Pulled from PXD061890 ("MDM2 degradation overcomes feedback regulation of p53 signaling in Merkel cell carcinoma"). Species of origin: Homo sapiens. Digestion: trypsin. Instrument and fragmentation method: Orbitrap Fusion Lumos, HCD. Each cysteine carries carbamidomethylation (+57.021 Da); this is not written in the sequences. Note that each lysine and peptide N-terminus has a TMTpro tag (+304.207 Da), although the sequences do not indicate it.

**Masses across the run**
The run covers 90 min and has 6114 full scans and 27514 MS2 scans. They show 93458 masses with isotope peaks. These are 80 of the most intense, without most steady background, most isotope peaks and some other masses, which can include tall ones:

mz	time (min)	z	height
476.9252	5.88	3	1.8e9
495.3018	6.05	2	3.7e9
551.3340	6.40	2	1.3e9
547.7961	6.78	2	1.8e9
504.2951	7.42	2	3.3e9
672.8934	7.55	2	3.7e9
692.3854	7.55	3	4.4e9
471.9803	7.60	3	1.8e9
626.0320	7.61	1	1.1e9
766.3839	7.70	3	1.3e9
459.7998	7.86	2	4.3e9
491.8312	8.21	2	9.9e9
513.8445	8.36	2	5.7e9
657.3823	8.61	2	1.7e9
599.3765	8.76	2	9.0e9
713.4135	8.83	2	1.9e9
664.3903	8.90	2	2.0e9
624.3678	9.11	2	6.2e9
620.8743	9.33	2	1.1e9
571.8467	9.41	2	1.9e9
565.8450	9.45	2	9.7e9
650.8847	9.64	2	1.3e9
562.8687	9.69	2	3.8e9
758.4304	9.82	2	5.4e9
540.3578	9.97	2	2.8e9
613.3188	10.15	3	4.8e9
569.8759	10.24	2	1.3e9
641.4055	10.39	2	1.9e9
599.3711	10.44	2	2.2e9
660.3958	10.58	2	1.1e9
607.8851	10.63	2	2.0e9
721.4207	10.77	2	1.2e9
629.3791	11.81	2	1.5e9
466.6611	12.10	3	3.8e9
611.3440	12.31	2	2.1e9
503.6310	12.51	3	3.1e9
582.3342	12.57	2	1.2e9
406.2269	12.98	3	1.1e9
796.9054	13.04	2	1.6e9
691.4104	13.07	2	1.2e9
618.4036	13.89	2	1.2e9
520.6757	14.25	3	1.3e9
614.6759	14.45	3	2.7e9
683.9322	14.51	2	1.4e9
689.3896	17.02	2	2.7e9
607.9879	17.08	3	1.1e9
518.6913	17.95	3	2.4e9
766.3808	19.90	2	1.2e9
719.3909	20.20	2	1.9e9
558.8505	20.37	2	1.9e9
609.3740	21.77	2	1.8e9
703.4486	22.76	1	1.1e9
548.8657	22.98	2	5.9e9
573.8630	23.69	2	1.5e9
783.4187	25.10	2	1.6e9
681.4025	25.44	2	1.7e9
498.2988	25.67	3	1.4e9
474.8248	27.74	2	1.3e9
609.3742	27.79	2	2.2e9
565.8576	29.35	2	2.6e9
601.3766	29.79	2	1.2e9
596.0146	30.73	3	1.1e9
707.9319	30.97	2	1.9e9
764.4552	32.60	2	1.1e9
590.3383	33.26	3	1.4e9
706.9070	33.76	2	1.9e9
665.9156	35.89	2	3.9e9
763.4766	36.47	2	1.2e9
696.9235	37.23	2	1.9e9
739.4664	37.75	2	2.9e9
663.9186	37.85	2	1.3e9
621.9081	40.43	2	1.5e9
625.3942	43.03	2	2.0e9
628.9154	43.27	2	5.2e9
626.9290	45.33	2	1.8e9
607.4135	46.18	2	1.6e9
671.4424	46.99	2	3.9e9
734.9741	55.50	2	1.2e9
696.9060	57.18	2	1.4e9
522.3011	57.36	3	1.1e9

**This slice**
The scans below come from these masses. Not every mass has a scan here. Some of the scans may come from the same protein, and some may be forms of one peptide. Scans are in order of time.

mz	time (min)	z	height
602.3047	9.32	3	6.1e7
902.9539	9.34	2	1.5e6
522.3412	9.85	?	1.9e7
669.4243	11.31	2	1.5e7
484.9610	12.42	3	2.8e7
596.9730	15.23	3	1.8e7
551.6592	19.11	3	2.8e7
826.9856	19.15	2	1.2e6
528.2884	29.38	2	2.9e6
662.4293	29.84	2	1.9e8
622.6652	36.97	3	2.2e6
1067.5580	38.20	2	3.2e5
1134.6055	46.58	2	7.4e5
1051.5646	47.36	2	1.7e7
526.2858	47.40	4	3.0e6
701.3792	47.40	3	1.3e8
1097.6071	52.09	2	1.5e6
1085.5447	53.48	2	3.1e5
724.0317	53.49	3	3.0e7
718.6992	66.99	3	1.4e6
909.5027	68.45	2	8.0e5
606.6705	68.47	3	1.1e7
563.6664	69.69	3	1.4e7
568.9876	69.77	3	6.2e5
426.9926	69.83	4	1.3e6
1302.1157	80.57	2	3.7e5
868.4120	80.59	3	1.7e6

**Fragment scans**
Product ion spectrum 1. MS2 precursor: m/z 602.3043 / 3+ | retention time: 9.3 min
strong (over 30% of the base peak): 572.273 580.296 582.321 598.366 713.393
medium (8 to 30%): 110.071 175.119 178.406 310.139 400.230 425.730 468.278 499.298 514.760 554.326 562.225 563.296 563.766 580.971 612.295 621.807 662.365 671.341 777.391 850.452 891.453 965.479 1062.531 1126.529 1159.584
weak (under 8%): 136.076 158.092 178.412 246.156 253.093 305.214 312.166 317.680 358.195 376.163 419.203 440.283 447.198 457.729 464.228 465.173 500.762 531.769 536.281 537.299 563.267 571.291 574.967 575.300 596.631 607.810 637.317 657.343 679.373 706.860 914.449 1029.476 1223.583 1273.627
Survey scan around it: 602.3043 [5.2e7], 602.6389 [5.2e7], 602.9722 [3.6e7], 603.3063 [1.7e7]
Rank 1: YNPPDHDVVAM[+15.9949]AR (99%)
Peaks accounted for: 110.07 is immonium H, 136.08 is immonium Y, 158.09 is y1-NH3, 175.12 is y1, 246.16 is y2, 253.09 is int DH, 305.21 is cleaved tag, 310.14 is int PPD, 376.16 is y3-NH3, 400.23 is y4-CH4SO, 425.73 is y8-CH4SO 2+, 440.28 is a1, 447.20 is y4-NH3, 457.73 is y8 2+, 464.23 is y4, 465.17 is int PDHD, 468.28 is b1, 499.30 is y5-CH4SO, 514.76 is b6 2+, 531.77 is y10-CH4SO 2+, 554.33 is a2, 562.23 is int PPDHD, 563.27 is b7-H2O 2+, 563.30 is y5, 563.77 is y10 2+, 572.27 is b7 2+, 580.30 is y11-CH4SO 2+, 580.97 is p-CH4SO 3+, 582.32 is b2, 596.63 is p-NH3 3+, 598.37 is y6-CH4SO, 612.30 is y11 2+, 621.81 is b8 2+, 662.37 is y6, 671.34 is b9 2+, 679.37 is b3, 706.86 is b10 2+, 713.39 is y7-CH4SO, 777.39 is y7, 850.45 is y8-CH4SO, 891.45 is b5, 914.45 is y8, 965.48 is y9-CH4SO, 1029.48 is y9, 1062.53 is y10-CH4SO, 1126.53 is y10, 1159.58 is y11-CH4SO, 1223.58 is y11, 1273.63 is y12-CH4SO

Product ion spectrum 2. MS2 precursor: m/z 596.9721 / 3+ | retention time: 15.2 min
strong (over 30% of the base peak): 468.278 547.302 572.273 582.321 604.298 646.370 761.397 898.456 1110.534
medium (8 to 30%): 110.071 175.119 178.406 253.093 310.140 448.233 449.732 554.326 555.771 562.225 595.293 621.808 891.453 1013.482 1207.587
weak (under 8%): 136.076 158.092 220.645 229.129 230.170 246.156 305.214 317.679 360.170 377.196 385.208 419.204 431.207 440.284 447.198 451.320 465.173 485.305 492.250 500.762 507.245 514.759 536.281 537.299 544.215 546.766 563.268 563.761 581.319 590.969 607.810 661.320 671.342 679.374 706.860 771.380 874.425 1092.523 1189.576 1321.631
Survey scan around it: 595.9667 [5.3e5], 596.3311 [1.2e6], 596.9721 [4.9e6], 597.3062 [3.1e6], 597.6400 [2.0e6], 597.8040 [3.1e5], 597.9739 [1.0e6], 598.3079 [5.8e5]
Relative to scan 1, the neutral mass is about 16.00 Da lighter. Recurring here: that scan's b5, b6 2+, b7 2+, b8 2+, b9 2+, b10 2+, y1 and y2. Shifted by that mass: that scan's y4 to 448.23, y5 to 547.30, y6 to 646.37, y7 to 761.40, y8 to 898.46.
Rank 1: YNPPDHDVVAMAR (99%)
Peaks accounted for: 110.07 is immonium H, 136.08 is immonium Y, 158.09 is y1-NH3, 175.12 is y1, 229.13 is y2-NH3, 246.16 is y2, 253.09 is int DH, 305.21 is cleaved tag, 310.14 is int PPD, 360.17 is y3-NH3, 377.20 is y3, 385.21 is int DVVA, 431.21 is y4-NH3, 440.28 is a1, 447.20 is int PPDH, 448.23 is y4, 449.73 is y8 2+, 465.17 is int PDHD, 468.28 is b1, 507.25 is y9 2+, 514.76 is b6 2+, 546.77 is y10-H2O 2+, 547.30 is y5, 554.33 is a2, 555.77 is y10 2+, 562.23 is int PPDHD, 563.27 is b7-H2O 2+, 563.76 is b7-NH3 2+, 572.27 is b7 2+, 582.32 is b2, 590.97 is p-H2O 3+, 595.29 is y11-H2O 2+, 604.30 is y11 2+, 621.81 is b8 2+, 646.37 is y6, 661.32 is y12 2+, 671.34 is b9 2+, 679.37 is b3, 706.86 is b10 2+, 761.40 is y7, 874.43 is b5-NH3, 891.45 is b5, 898.46 is y8, 1013.48 is y9, 1092.52 is y10-H2O, 1110.53 is y10, 1189.58 is y11-H2O, 1207.59 is y11, 1321.63 is y12

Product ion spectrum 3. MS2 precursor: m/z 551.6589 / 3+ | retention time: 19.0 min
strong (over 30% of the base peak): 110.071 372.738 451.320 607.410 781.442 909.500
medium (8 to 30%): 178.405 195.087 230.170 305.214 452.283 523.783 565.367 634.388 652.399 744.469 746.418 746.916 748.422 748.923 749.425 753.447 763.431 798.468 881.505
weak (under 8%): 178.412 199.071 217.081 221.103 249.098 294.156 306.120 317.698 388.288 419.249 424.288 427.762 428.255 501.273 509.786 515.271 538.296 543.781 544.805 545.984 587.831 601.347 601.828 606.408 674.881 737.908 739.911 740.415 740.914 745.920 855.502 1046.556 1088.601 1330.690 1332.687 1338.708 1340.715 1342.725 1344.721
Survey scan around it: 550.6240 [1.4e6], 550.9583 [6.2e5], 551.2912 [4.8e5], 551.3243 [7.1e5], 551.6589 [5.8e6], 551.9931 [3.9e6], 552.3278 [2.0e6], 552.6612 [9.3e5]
Rank 1: FLSEQHGVK (99%)
Peaks accounted for: 110.07 is immonium H, 195.09 is int HG, 199.07 is int SE-H2O, 217.08 is int SE, 294.16 is int HGV, 305.21 is cleaved tag, 372.74 is y4 2+, 424.29 is a1, 428.26 is y5-NH3 2+, 451.32 is y1, 452.28 is b1, 515.27 is b6-NH3 2+, 523.78 is b6 2+, 543.78 is b7-NH3 2+, 544.81 is y7 2+, 545.98 is p-NH3 3+, 565.37 is b2, 601.35 is y8 2+, 601.83 is b8 2+, 607.41 is y3, 634.39 is b3-H2O, 652.40 is b3, 744.47 is y4, 753.45 is a4, 763.43 is b4-H2O, 781.44 is b4, 855.50 is y5-NH3, 881.51 is a5, 909.50 is b5, 1046.56 is b6, 1088.60 is y7

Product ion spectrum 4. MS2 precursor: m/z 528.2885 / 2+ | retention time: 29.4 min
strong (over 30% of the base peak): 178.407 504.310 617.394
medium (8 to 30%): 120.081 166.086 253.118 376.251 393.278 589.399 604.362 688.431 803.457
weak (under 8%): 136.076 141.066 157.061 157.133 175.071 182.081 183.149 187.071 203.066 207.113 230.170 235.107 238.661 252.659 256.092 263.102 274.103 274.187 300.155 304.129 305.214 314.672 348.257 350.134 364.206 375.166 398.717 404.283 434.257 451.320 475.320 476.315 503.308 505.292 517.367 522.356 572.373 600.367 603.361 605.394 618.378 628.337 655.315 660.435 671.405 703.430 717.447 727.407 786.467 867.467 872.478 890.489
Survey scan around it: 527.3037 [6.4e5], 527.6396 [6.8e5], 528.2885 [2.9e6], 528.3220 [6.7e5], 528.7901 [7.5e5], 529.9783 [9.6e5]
Rank 1: AQLADSF (99%)
Peaks accounted for: 120.08 is immonium F, 166.09 is y1, 175.07 is int DS-CO, 187.07 is int AD, 203.07 is int DS, 235.11 is y2-H2O, 253.12 is y2, 256.09 is int ADS-H2O, 274.10 is int ADS, 300.16 is int LAD, 305.21 is cleaved tag, 348.26 is a1, 350.13 is y3-H2O, 376.25 is b1, 476.32 is a2, 504.31 is b2, 589.40 is a3, 600.37 is b3-NH3, 617.39 is b3, 660.44 is a4, 671.41 is b4-NH3, 688.43 is b4, 803.46 is b5, 872.48 is b6-H2O, 890.49 is b6

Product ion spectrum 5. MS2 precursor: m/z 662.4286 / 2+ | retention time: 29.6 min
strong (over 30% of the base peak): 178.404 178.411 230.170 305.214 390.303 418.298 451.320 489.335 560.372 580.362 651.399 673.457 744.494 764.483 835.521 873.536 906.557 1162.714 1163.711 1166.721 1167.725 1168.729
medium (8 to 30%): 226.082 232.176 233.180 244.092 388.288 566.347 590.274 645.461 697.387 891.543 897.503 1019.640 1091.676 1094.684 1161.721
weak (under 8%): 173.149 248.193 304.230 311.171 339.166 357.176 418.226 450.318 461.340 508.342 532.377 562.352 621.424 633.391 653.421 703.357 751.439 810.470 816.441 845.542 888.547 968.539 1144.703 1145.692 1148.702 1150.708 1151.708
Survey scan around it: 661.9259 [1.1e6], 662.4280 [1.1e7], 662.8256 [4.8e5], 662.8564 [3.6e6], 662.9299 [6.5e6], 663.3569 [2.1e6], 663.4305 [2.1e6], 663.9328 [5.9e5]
Rank 1: IAAIAEK (99%)
Peaks accounted for: 305.21 is cleaved tag, 390.30 is a1, 418.30 is b1, 451.32 is y1, 461.34 is a2, 489.34 is b2, 532.38 is a3, 560.37 is b3, 562.35 is y2-H2O, 580.36 is y2, 633.39 is y3-H2O, 645.46 is a4, 651.40 is y3, 653.42 is p-H2O 2+, 673.46 is b4, 744.49 is b5, 764.48 is y4, 835.52 is y5, 845.54 is a6, 873.54 is b6, 888.55 is y6-H2O, 906.56 is y6

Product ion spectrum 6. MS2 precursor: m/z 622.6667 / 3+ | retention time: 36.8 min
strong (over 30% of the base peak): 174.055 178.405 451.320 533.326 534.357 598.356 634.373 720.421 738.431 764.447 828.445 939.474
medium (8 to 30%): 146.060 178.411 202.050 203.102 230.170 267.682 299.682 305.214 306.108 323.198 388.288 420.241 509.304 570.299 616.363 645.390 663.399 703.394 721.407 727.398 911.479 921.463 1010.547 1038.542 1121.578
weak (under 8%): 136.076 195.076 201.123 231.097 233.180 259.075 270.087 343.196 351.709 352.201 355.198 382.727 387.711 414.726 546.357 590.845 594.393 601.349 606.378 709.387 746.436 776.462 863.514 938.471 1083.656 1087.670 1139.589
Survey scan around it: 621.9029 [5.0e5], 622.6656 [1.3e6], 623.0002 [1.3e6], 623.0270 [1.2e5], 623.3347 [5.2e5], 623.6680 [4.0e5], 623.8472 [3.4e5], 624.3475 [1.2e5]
Rank 1: DLTSW[+31.9898]VTEM[+15.9949]K (90%)
Peaks accounted for: 201.12 is int VT, 203.10 is int TE-CO, 231.10 is int TE, 267.68 is y2-CH4SO 2+, 299.68 is y2 2+, 305.21 is cleaved tag, 306.11 is int SW[+31.9898], 355.20 is y3-H2O 2+, 382.73 is y4-CH4SO 2+, 414.73 is y4 2+, 420.24 is b1, 451.32 is y1, 533.33 is b2, 534.36 is y2-CH4SO, 598.36 is y2, 606.38 is a3, 616.36 is b3-H2O, 634.37 is b3, 663.40 is y3-CH4SO, 703.39 is b4-H2O, 709.39 is y3-H2O, 721.41 is b4, 727.40 is y3, 764.45 is y4-CH4SO, 828.45 is y4, 863.51 is y5-CH4SO, 911.48 is a5, 921.46 is b5-H2O, 939.47 is b5, 1010.55 is a6, 1038.54 is b6, 1121.58 is b7-H2O, 1139.59 is b7

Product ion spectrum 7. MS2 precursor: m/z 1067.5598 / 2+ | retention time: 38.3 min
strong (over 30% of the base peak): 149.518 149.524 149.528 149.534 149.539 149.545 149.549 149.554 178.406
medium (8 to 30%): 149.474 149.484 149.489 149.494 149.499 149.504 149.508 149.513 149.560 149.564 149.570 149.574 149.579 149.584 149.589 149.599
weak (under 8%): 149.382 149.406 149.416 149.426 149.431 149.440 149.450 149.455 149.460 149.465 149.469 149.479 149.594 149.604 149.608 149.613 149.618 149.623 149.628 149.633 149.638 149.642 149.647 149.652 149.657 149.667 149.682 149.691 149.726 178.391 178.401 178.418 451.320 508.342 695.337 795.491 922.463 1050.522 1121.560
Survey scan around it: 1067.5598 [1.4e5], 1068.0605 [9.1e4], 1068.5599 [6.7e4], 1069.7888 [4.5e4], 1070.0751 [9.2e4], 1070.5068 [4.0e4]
Rank 1: CTELNQAW[+31.9898]SSLGK (40%)
Peaks accounted for: 451.32 is y1, 508.34 is y2, 695.34 is b3, 795.49 is y5, 922.46 is b5, 1050.52 is b6, 1121.56 is b7

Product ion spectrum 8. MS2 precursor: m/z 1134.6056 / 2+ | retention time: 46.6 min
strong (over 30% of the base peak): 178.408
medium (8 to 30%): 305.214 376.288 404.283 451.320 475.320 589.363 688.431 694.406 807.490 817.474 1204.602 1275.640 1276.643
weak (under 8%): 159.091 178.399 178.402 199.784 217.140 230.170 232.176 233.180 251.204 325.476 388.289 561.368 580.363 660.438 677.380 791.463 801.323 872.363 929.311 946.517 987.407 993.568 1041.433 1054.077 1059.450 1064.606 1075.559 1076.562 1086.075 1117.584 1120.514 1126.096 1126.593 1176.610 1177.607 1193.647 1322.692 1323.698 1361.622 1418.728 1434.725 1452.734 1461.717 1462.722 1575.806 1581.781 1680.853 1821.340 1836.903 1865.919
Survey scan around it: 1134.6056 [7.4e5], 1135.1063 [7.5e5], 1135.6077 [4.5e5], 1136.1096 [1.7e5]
Rank 1: VANVEEEEAWINEK (99%)
Peaks accounted for: 159.09 is immonium W, 305.21 is cleaved tag, 376.29 is a1, 404.28 is b1, 451.32 is y1, 475.32 is b2, 561.37 is a3, 580.36 is y2, 589.36 is b3, 660.44 is a4, 677.38 is y3-NH3, 688.43 is b4, 694.41 is y3, 807.49 is y4, 817.47 is b5, 946.52 is b6, 993.57 is y5, 1064.61 is y6, 1075.56 is b7, 1076.56 is b7 isotope, 1126.10 is p-NH3 2+, 1126.59 is p-NH3 2+ isotope, 1176.61 is a8, 1177.61 is a8 isotope, 1193.65 is y7, 1204.60 is b8, 1275.64 is b9, 1276.64 is b9 isotope, 1322.69 is y8, 1461.72 is b10

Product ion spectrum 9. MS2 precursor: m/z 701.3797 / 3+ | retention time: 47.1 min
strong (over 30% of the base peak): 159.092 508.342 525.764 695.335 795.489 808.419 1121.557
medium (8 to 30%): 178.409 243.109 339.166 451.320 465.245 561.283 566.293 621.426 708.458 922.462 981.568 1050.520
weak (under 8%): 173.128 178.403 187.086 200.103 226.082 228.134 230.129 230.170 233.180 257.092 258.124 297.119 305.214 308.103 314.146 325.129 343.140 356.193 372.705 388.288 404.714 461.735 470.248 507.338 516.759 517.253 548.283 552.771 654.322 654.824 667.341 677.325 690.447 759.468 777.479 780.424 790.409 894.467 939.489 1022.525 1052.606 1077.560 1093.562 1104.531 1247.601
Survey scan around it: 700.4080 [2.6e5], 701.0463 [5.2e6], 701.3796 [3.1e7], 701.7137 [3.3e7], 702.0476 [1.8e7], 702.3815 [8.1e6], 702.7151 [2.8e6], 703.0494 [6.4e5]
Rank 1: CTELNQAWSSLGK (99%)
Peaks accounted for: 159.09 is immonium W, 200.10 is int QA, 228.13 is int LN, 230.13 is int AW-CO, 243.11 is int NQ, 258.12 is int AW, 305.21 is cleaved tag, 314.15 is int NQA, 356.19 is int LNQ, 451.32 is y1, 465.25 is b1, 508.34 is y2, 548.28 is b2-H2O, 566.29 is b2, 621.43 is y3, 667.34 is a3, 677.33 is b3-H2O, 690.45 is y4-H2O, 695.34 is b3, 708.46 is y4, 777.48 is y5-H2O, 780.42 is a4, 790.41 is b4-H2O, 795.49 is y5, 808.42 is b4, 894.47 is a5, 922.46 is b5, 981.57 is y6, 1022.53 is a6, 1050.52 is b6, 1052.61 is y7, 1093.56 is a7, 1104.53 is b7-NH3, 1121.56 is b7

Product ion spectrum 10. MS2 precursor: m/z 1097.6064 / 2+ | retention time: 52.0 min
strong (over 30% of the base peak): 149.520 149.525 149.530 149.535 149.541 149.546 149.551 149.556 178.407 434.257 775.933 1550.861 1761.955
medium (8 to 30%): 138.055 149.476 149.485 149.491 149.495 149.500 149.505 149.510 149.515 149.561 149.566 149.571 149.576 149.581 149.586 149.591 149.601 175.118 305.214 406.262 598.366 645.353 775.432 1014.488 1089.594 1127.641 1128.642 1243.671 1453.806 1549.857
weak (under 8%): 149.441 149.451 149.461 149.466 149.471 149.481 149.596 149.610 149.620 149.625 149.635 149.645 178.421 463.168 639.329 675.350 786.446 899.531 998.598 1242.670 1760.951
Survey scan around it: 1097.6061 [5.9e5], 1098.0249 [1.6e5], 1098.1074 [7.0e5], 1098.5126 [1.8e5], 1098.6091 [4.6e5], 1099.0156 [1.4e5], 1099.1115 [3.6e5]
Rank 1: EPNPPIDEVISTPGVVAR (99%)
Peaks accounted for: 175.12 is y1, 305.21 is cleaved tag, 406.26 is a1, 434.26 is b1, 598.37 is y6, 645.35 is b3, 775.43 is y15 2+, 786.45 is y8, 899.53 is y9, 998.60 is y10, 1127.64 is y11, 1128.64 is y11 isotope, 1242.67 is y12, 1243.67 is y12 isotope, 1549.86 is y15, 1760.95 is y17

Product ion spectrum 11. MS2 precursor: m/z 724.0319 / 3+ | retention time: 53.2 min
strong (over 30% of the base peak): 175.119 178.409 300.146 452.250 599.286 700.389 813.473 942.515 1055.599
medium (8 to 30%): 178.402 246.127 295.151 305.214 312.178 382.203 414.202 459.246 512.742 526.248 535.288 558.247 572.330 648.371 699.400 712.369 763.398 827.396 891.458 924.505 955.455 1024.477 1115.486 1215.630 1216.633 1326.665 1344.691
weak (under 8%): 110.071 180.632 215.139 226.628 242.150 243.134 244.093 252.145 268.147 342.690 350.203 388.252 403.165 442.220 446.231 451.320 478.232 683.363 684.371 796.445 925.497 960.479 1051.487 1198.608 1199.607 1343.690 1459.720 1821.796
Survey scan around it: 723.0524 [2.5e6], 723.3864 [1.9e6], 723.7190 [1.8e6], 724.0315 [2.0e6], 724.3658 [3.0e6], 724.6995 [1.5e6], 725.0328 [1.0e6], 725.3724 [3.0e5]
Rank 1: M[+15.9949]M[+15.9949]LDQCLELQLFHR (99%)
Peaks accounted for: 110.07 is immonium H, 175.12 is y1, 215.14 is int LE-CO, 242.15 is int LQ, 243.13 is int LE, 244.09 is int DQ, 295.15 is y2-NH3, 305.21 is cleaved tag, 312.18 is y2, 403.17 is int CLE, 442.22 is y3-NH3, 452.25 is b1, 459.25 is y3, 535.29 is b2-CH4SO, 572.33 is y4, 599.29 is b2, 648.37 is b3-CH4SO, 683.36 is y5-NH3, 684.37 is a3, 700.39 is y5, 712.37 is b3, 763.40 is b4-CH4SO, 796.45 is y6-NH3, 813.47 is y6, 827.40 is b4, 891.46 is b5-CH4SO, 924.51 is y7-H2O, 925.50 is y7-NH3, 942.52 is y7, 955.46 is b5, 1051.49 is b6-CH4SO, 1055.60 is y8, 1115.49 is b6, 1198.61 is y9-NH3, 1199.61 is y9-NH3 isotope, 1215.63 is y9, 1216.63 is y9 isotope, 1326.67 is y10-NH3, 1343.69 is y10, 1344.69 is y10 isotope

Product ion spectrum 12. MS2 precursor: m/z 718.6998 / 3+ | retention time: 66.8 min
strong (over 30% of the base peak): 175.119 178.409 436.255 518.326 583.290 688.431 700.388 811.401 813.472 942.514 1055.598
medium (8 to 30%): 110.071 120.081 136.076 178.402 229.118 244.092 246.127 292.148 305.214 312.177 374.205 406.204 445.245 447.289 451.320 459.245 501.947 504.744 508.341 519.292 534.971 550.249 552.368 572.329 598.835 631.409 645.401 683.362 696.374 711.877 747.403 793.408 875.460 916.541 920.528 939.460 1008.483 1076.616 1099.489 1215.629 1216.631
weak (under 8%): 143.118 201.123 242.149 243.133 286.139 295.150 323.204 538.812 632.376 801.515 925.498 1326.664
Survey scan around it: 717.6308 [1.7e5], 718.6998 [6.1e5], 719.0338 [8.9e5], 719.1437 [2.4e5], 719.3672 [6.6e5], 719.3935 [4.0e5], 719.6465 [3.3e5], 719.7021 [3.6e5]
Compared with scan 11, this peptide measures about 16.00 Da lighter. Shared peaks include scan 11's y2, y3, y4, y5, y6, y7, y8 and y9. Shifted by that mass: that scan's b1 to 436.26, b2 to 583.29, b3 to 696.37, b4 to 811.40, b5 to 939.46.
Rank 1: MM[+15.9949]LDQCLELQLFHR (98%)
Peaks accounted for: 110.07 is immonium H, 120.08 is immonium F, 175.12 is y1, 201.12 is int LD-CO, 229.12 is int LD, 242.15 is int LQ, 243.13 is int LE, 244.09 is int DQ, 295.15 is y2-NH3, 305.21 is cleaved tag, 312.18 is y2, 436.26 is b1, 459.25 is y3, 519.29 is y8-H2O 2+, 572.33 is y4, 583.29 is b2, 632.38 is b3-CH4SO, 683.36 is y5-NH3, 696.37 is b3, 700.39 is y5, 747.40 is b4-CH4SO, 811.40 is b4, 813.47 is y6, 875.46 is b5-CH4SO, 939.46 is b5, 942.51 is y7, 1055.60 is y8, 1099.49 is b6, 1215.63 is y9, 1216.63 is y9 isotope, 1326.66 is y10-NH3

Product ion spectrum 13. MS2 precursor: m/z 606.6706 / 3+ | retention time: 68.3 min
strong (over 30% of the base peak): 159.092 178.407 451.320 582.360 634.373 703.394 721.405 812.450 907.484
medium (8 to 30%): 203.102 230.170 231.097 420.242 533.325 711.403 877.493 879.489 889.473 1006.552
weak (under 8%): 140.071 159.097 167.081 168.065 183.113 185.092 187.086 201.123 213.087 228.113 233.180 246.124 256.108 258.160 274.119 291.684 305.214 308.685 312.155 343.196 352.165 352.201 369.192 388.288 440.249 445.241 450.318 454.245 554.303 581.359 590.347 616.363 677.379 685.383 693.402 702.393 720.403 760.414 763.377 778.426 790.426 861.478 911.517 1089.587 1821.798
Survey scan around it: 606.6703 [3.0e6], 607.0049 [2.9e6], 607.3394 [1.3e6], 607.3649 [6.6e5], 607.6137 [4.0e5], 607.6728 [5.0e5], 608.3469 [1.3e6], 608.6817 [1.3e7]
Against scan 6, the neutral mass is about 47.99 Da lighter. The peaks in common include scan 6's b1, b2, b3, b4 and y1.
Rank 1: DLTSWVTEMK (99%)
Peaks accounted for: 159.09 is immonium W, 183.11 is int VT-H2O, 201.12 is int VT, 203.10 is int TE-CO, 213.09 is int TE-H2O, 231.10 is int TE, 246.12 is int SW-CO, 256.11 is int SW-H2O, 274.12 is int SW, 291.68 is y2 2+, 305.21 is cleaved tag, 420.24 is b1, 451.32 is y1, 533.33 is b2, 582.36 is y2, 616.36 is b3-H2O, 634.37 is b3, 703.39 is b4-H2O, 711.40 is y3, 721.41 is b4, 812.45 is y4, 879.49 is a5, 889.47 is b5-H2O, 907.48 is b5, 911.52 is y5, 1006.55 is b6, 1089.59 is b7-H2O

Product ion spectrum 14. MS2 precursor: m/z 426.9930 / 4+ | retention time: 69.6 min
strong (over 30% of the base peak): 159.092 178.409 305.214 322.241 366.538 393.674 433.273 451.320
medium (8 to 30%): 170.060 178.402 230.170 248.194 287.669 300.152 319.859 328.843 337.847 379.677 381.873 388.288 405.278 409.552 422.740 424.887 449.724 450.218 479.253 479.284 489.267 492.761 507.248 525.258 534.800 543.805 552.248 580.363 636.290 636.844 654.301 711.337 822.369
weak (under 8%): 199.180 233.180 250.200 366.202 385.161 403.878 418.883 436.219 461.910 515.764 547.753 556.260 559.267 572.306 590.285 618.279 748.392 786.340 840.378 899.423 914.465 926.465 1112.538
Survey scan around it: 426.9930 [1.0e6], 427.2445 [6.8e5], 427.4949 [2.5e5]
Rank 1: QWELLLEK and a calcium ion in place of two protons (+37.947 Da), position not fixed by the fragments (90%)
Peaks accounted for: 159.09 is immonium W, 305.21 is cleaved tag, 405.28 is a1, 422.74 is p-NH3 4+, 433.27 is b1, 451.32 is y1, 507.25 is int E[+37.9469]LLL, 534.80 is y6-H2O 2+, 543.81 is y6 2+, 580.36 is y2, 636.84 is y7 2+, 786.34 is b3, 899.42 is b4

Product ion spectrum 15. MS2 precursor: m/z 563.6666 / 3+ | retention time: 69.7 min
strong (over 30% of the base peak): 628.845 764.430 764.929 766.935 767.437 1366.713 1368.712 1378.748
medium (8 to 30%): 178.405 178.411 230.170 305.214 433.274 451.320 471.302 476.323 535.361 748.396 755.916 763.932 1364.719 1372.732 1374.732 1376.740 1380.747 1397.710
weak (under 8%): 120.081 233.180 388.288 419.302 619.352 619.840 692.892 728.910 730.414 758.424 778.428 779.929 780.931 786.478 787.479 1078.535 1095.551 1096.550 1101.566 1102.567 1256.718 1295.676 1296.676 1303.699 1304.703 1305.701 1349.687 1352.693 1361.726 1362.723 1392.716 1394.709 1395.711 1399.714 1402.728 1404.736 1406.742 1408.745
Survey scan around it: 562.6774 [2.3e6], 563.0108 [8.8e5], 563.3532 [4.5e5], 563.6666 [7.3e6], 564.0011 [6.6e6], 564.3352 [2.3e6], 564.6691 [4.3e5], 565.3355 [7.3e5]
Rank 1: no confident match

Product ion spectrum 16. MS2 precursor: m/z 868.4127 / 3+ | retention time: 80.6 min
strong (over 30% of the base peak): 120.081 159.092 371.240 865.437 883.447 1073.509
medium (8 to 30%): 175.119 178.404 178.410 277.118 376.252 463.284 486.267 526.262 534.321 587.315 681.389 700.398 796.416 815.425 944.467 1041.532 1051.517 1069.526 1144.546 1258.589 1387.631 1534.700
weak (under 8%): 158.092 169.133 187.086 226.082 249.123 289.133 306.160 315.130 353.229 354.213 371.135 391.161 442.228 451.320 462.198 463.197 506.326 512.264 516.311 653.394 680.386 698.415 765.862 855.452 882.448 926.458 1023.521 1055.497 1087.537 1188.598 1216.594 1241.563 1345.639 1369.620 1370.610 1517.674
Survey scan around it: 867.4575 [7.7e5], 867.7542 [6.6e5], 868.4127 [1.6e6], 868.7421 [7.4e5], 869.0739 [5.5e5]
Rank 1: ASAFN[+0.9840]SWFENAEEDLTDPVR (99%)
Peaks accounted for: 120.08 is immonium F, 158.09 is y1-NH3, 159.09 is immonium W, 175.12 is y1, 249.12 is int FE-CO, 277.12 is int FE, 315.13 is int ENA, 353.23 is y3-H2O, 354.21 is y3-NH3, 371.24 is y3, 376.25 is b1, 391.16 is int FEN, 462.20 is int FENA, 463.20 is int WFE, 463.28 is b2, 486.27 is y4, 506.33 is a3, 516.31 is b3-H2O, 534.32 is b3, 587.32 is y5, 653.39 is a4, 681.39 is b4, 700.40 is y6, 796.42 is b5, 815.43 is y7, 855.45 is a6, 865.44 is b6-H2O, 883.45 is b6, 926.46 is y8-H2O, 944.47 is y8, 1041.53 is a7, 1051.52 is b7-H2O, 1055.50 is y9-H2O, 1069.53 is b7, 1073.51 is y9, 1144.55 is y10, 1188.60 is a8, 1216.59 is b8, 1241.56 is y11-NH3, 1258.59 is y11, 1345.64 is b9, 1369.62 is y12-H2O, 1370.61 is y12-NH3, 1387.63 is y12, 1517.67 is y13-NH3, 1534.70 is y13

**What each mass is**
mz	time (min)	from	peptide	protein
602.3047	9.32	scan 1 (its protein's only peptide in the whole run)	YNPPDHDVVAM[+15.9949]AR	BRD2 (rests on one peptide)
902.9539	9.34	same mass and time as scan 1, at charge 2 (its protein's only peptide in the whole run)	YNPPDHDVVAM[+15.9949]AR	BRD2 (rests on one peptide)
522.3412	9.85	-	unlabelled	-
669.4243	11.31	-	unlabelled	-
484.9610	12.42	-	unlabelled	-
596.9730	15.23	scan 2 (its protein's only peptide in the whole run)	YNPPDHDVVAMAR	BRD2 (rests on one peptide)
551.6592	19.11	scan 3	FLSEQHGVK	GLCE
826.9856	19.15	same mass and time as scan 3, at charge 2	FLSEQHGVK	GLCE
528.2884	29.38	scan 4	AQLADSF	SPTAN1
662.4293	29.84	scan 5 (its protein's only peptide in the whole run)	IAAIAEK	POU4F1 (or a close relative) (rests on one peptide)
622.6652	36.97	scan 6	DLTSW[+31.9898]VTEM[+15.9949]K	SPTAN1
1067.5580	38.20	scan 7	CTELNQAW[+31.9898]SSLGK (only a guess)	SPTAN1, if the peptide is right
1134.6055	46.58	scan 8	VANVEEEEAWINEK	SPTAN1
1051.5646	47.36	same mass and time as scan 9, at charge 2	CTELNQAWSSLGK	SPTAN1
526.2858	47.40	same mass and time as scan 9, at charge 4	CTELNQAWSSLGK	SPTAN1
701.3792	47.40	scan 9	CTELNQAWSSLGK	SPTAN1
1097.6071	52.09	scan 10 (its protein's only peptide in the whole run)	EPNPPIDEVISTPGVVAR	KPNA1 (rests on one peptide)
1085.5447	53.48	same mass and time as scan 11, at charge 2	M[+15.9949]M[+15.9949]LDQCLELQLFHR	SPTAN1
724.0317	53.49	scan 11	M[+15.9949]M[+15.9949]LDQCLELQLFHR	SPTAN1
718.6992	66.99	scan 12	MM[+15.9949]LDQCLELQLFHR	SPTAN1
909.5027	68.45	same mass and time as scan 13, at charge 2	DLTSWVTEMK	SPTAN1
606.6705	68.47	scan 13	DLTSWVTEMK	SPTAN1
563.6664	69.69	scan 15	unlabelled	-
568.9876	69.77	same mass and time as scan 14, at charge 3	QWELLLEK with a calcium ion in place of two protons (+37.947 Da); the site is not settled	SPTAN1
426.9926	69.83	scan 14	QWELLLEK + a calcium ion in place of two protons (+37.947 Da) (site open)	SPTAN1
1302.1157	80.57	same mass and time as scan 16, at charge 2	ASAFN[+0.9840]SWFENAEEDLTDPVR	SPTAN1
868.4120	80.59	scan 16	ASAFN[+0.9840]SWFENAEEDLTDPVR	SPTAN1

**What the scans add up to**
- Scans 4, 6, 8, 9, 11, 12, 13, 14 and 16: 7 peptides of Spectrin alpha chain, non-erythrocytic 1 (SPTAN1, Q13813). These scans cover residues 130-137, 372-381, 567-573, 1314-1326, 1439-1452, 1876-1889 and 2100-2119 of its 2472 residues. Scan 7 may belong here too.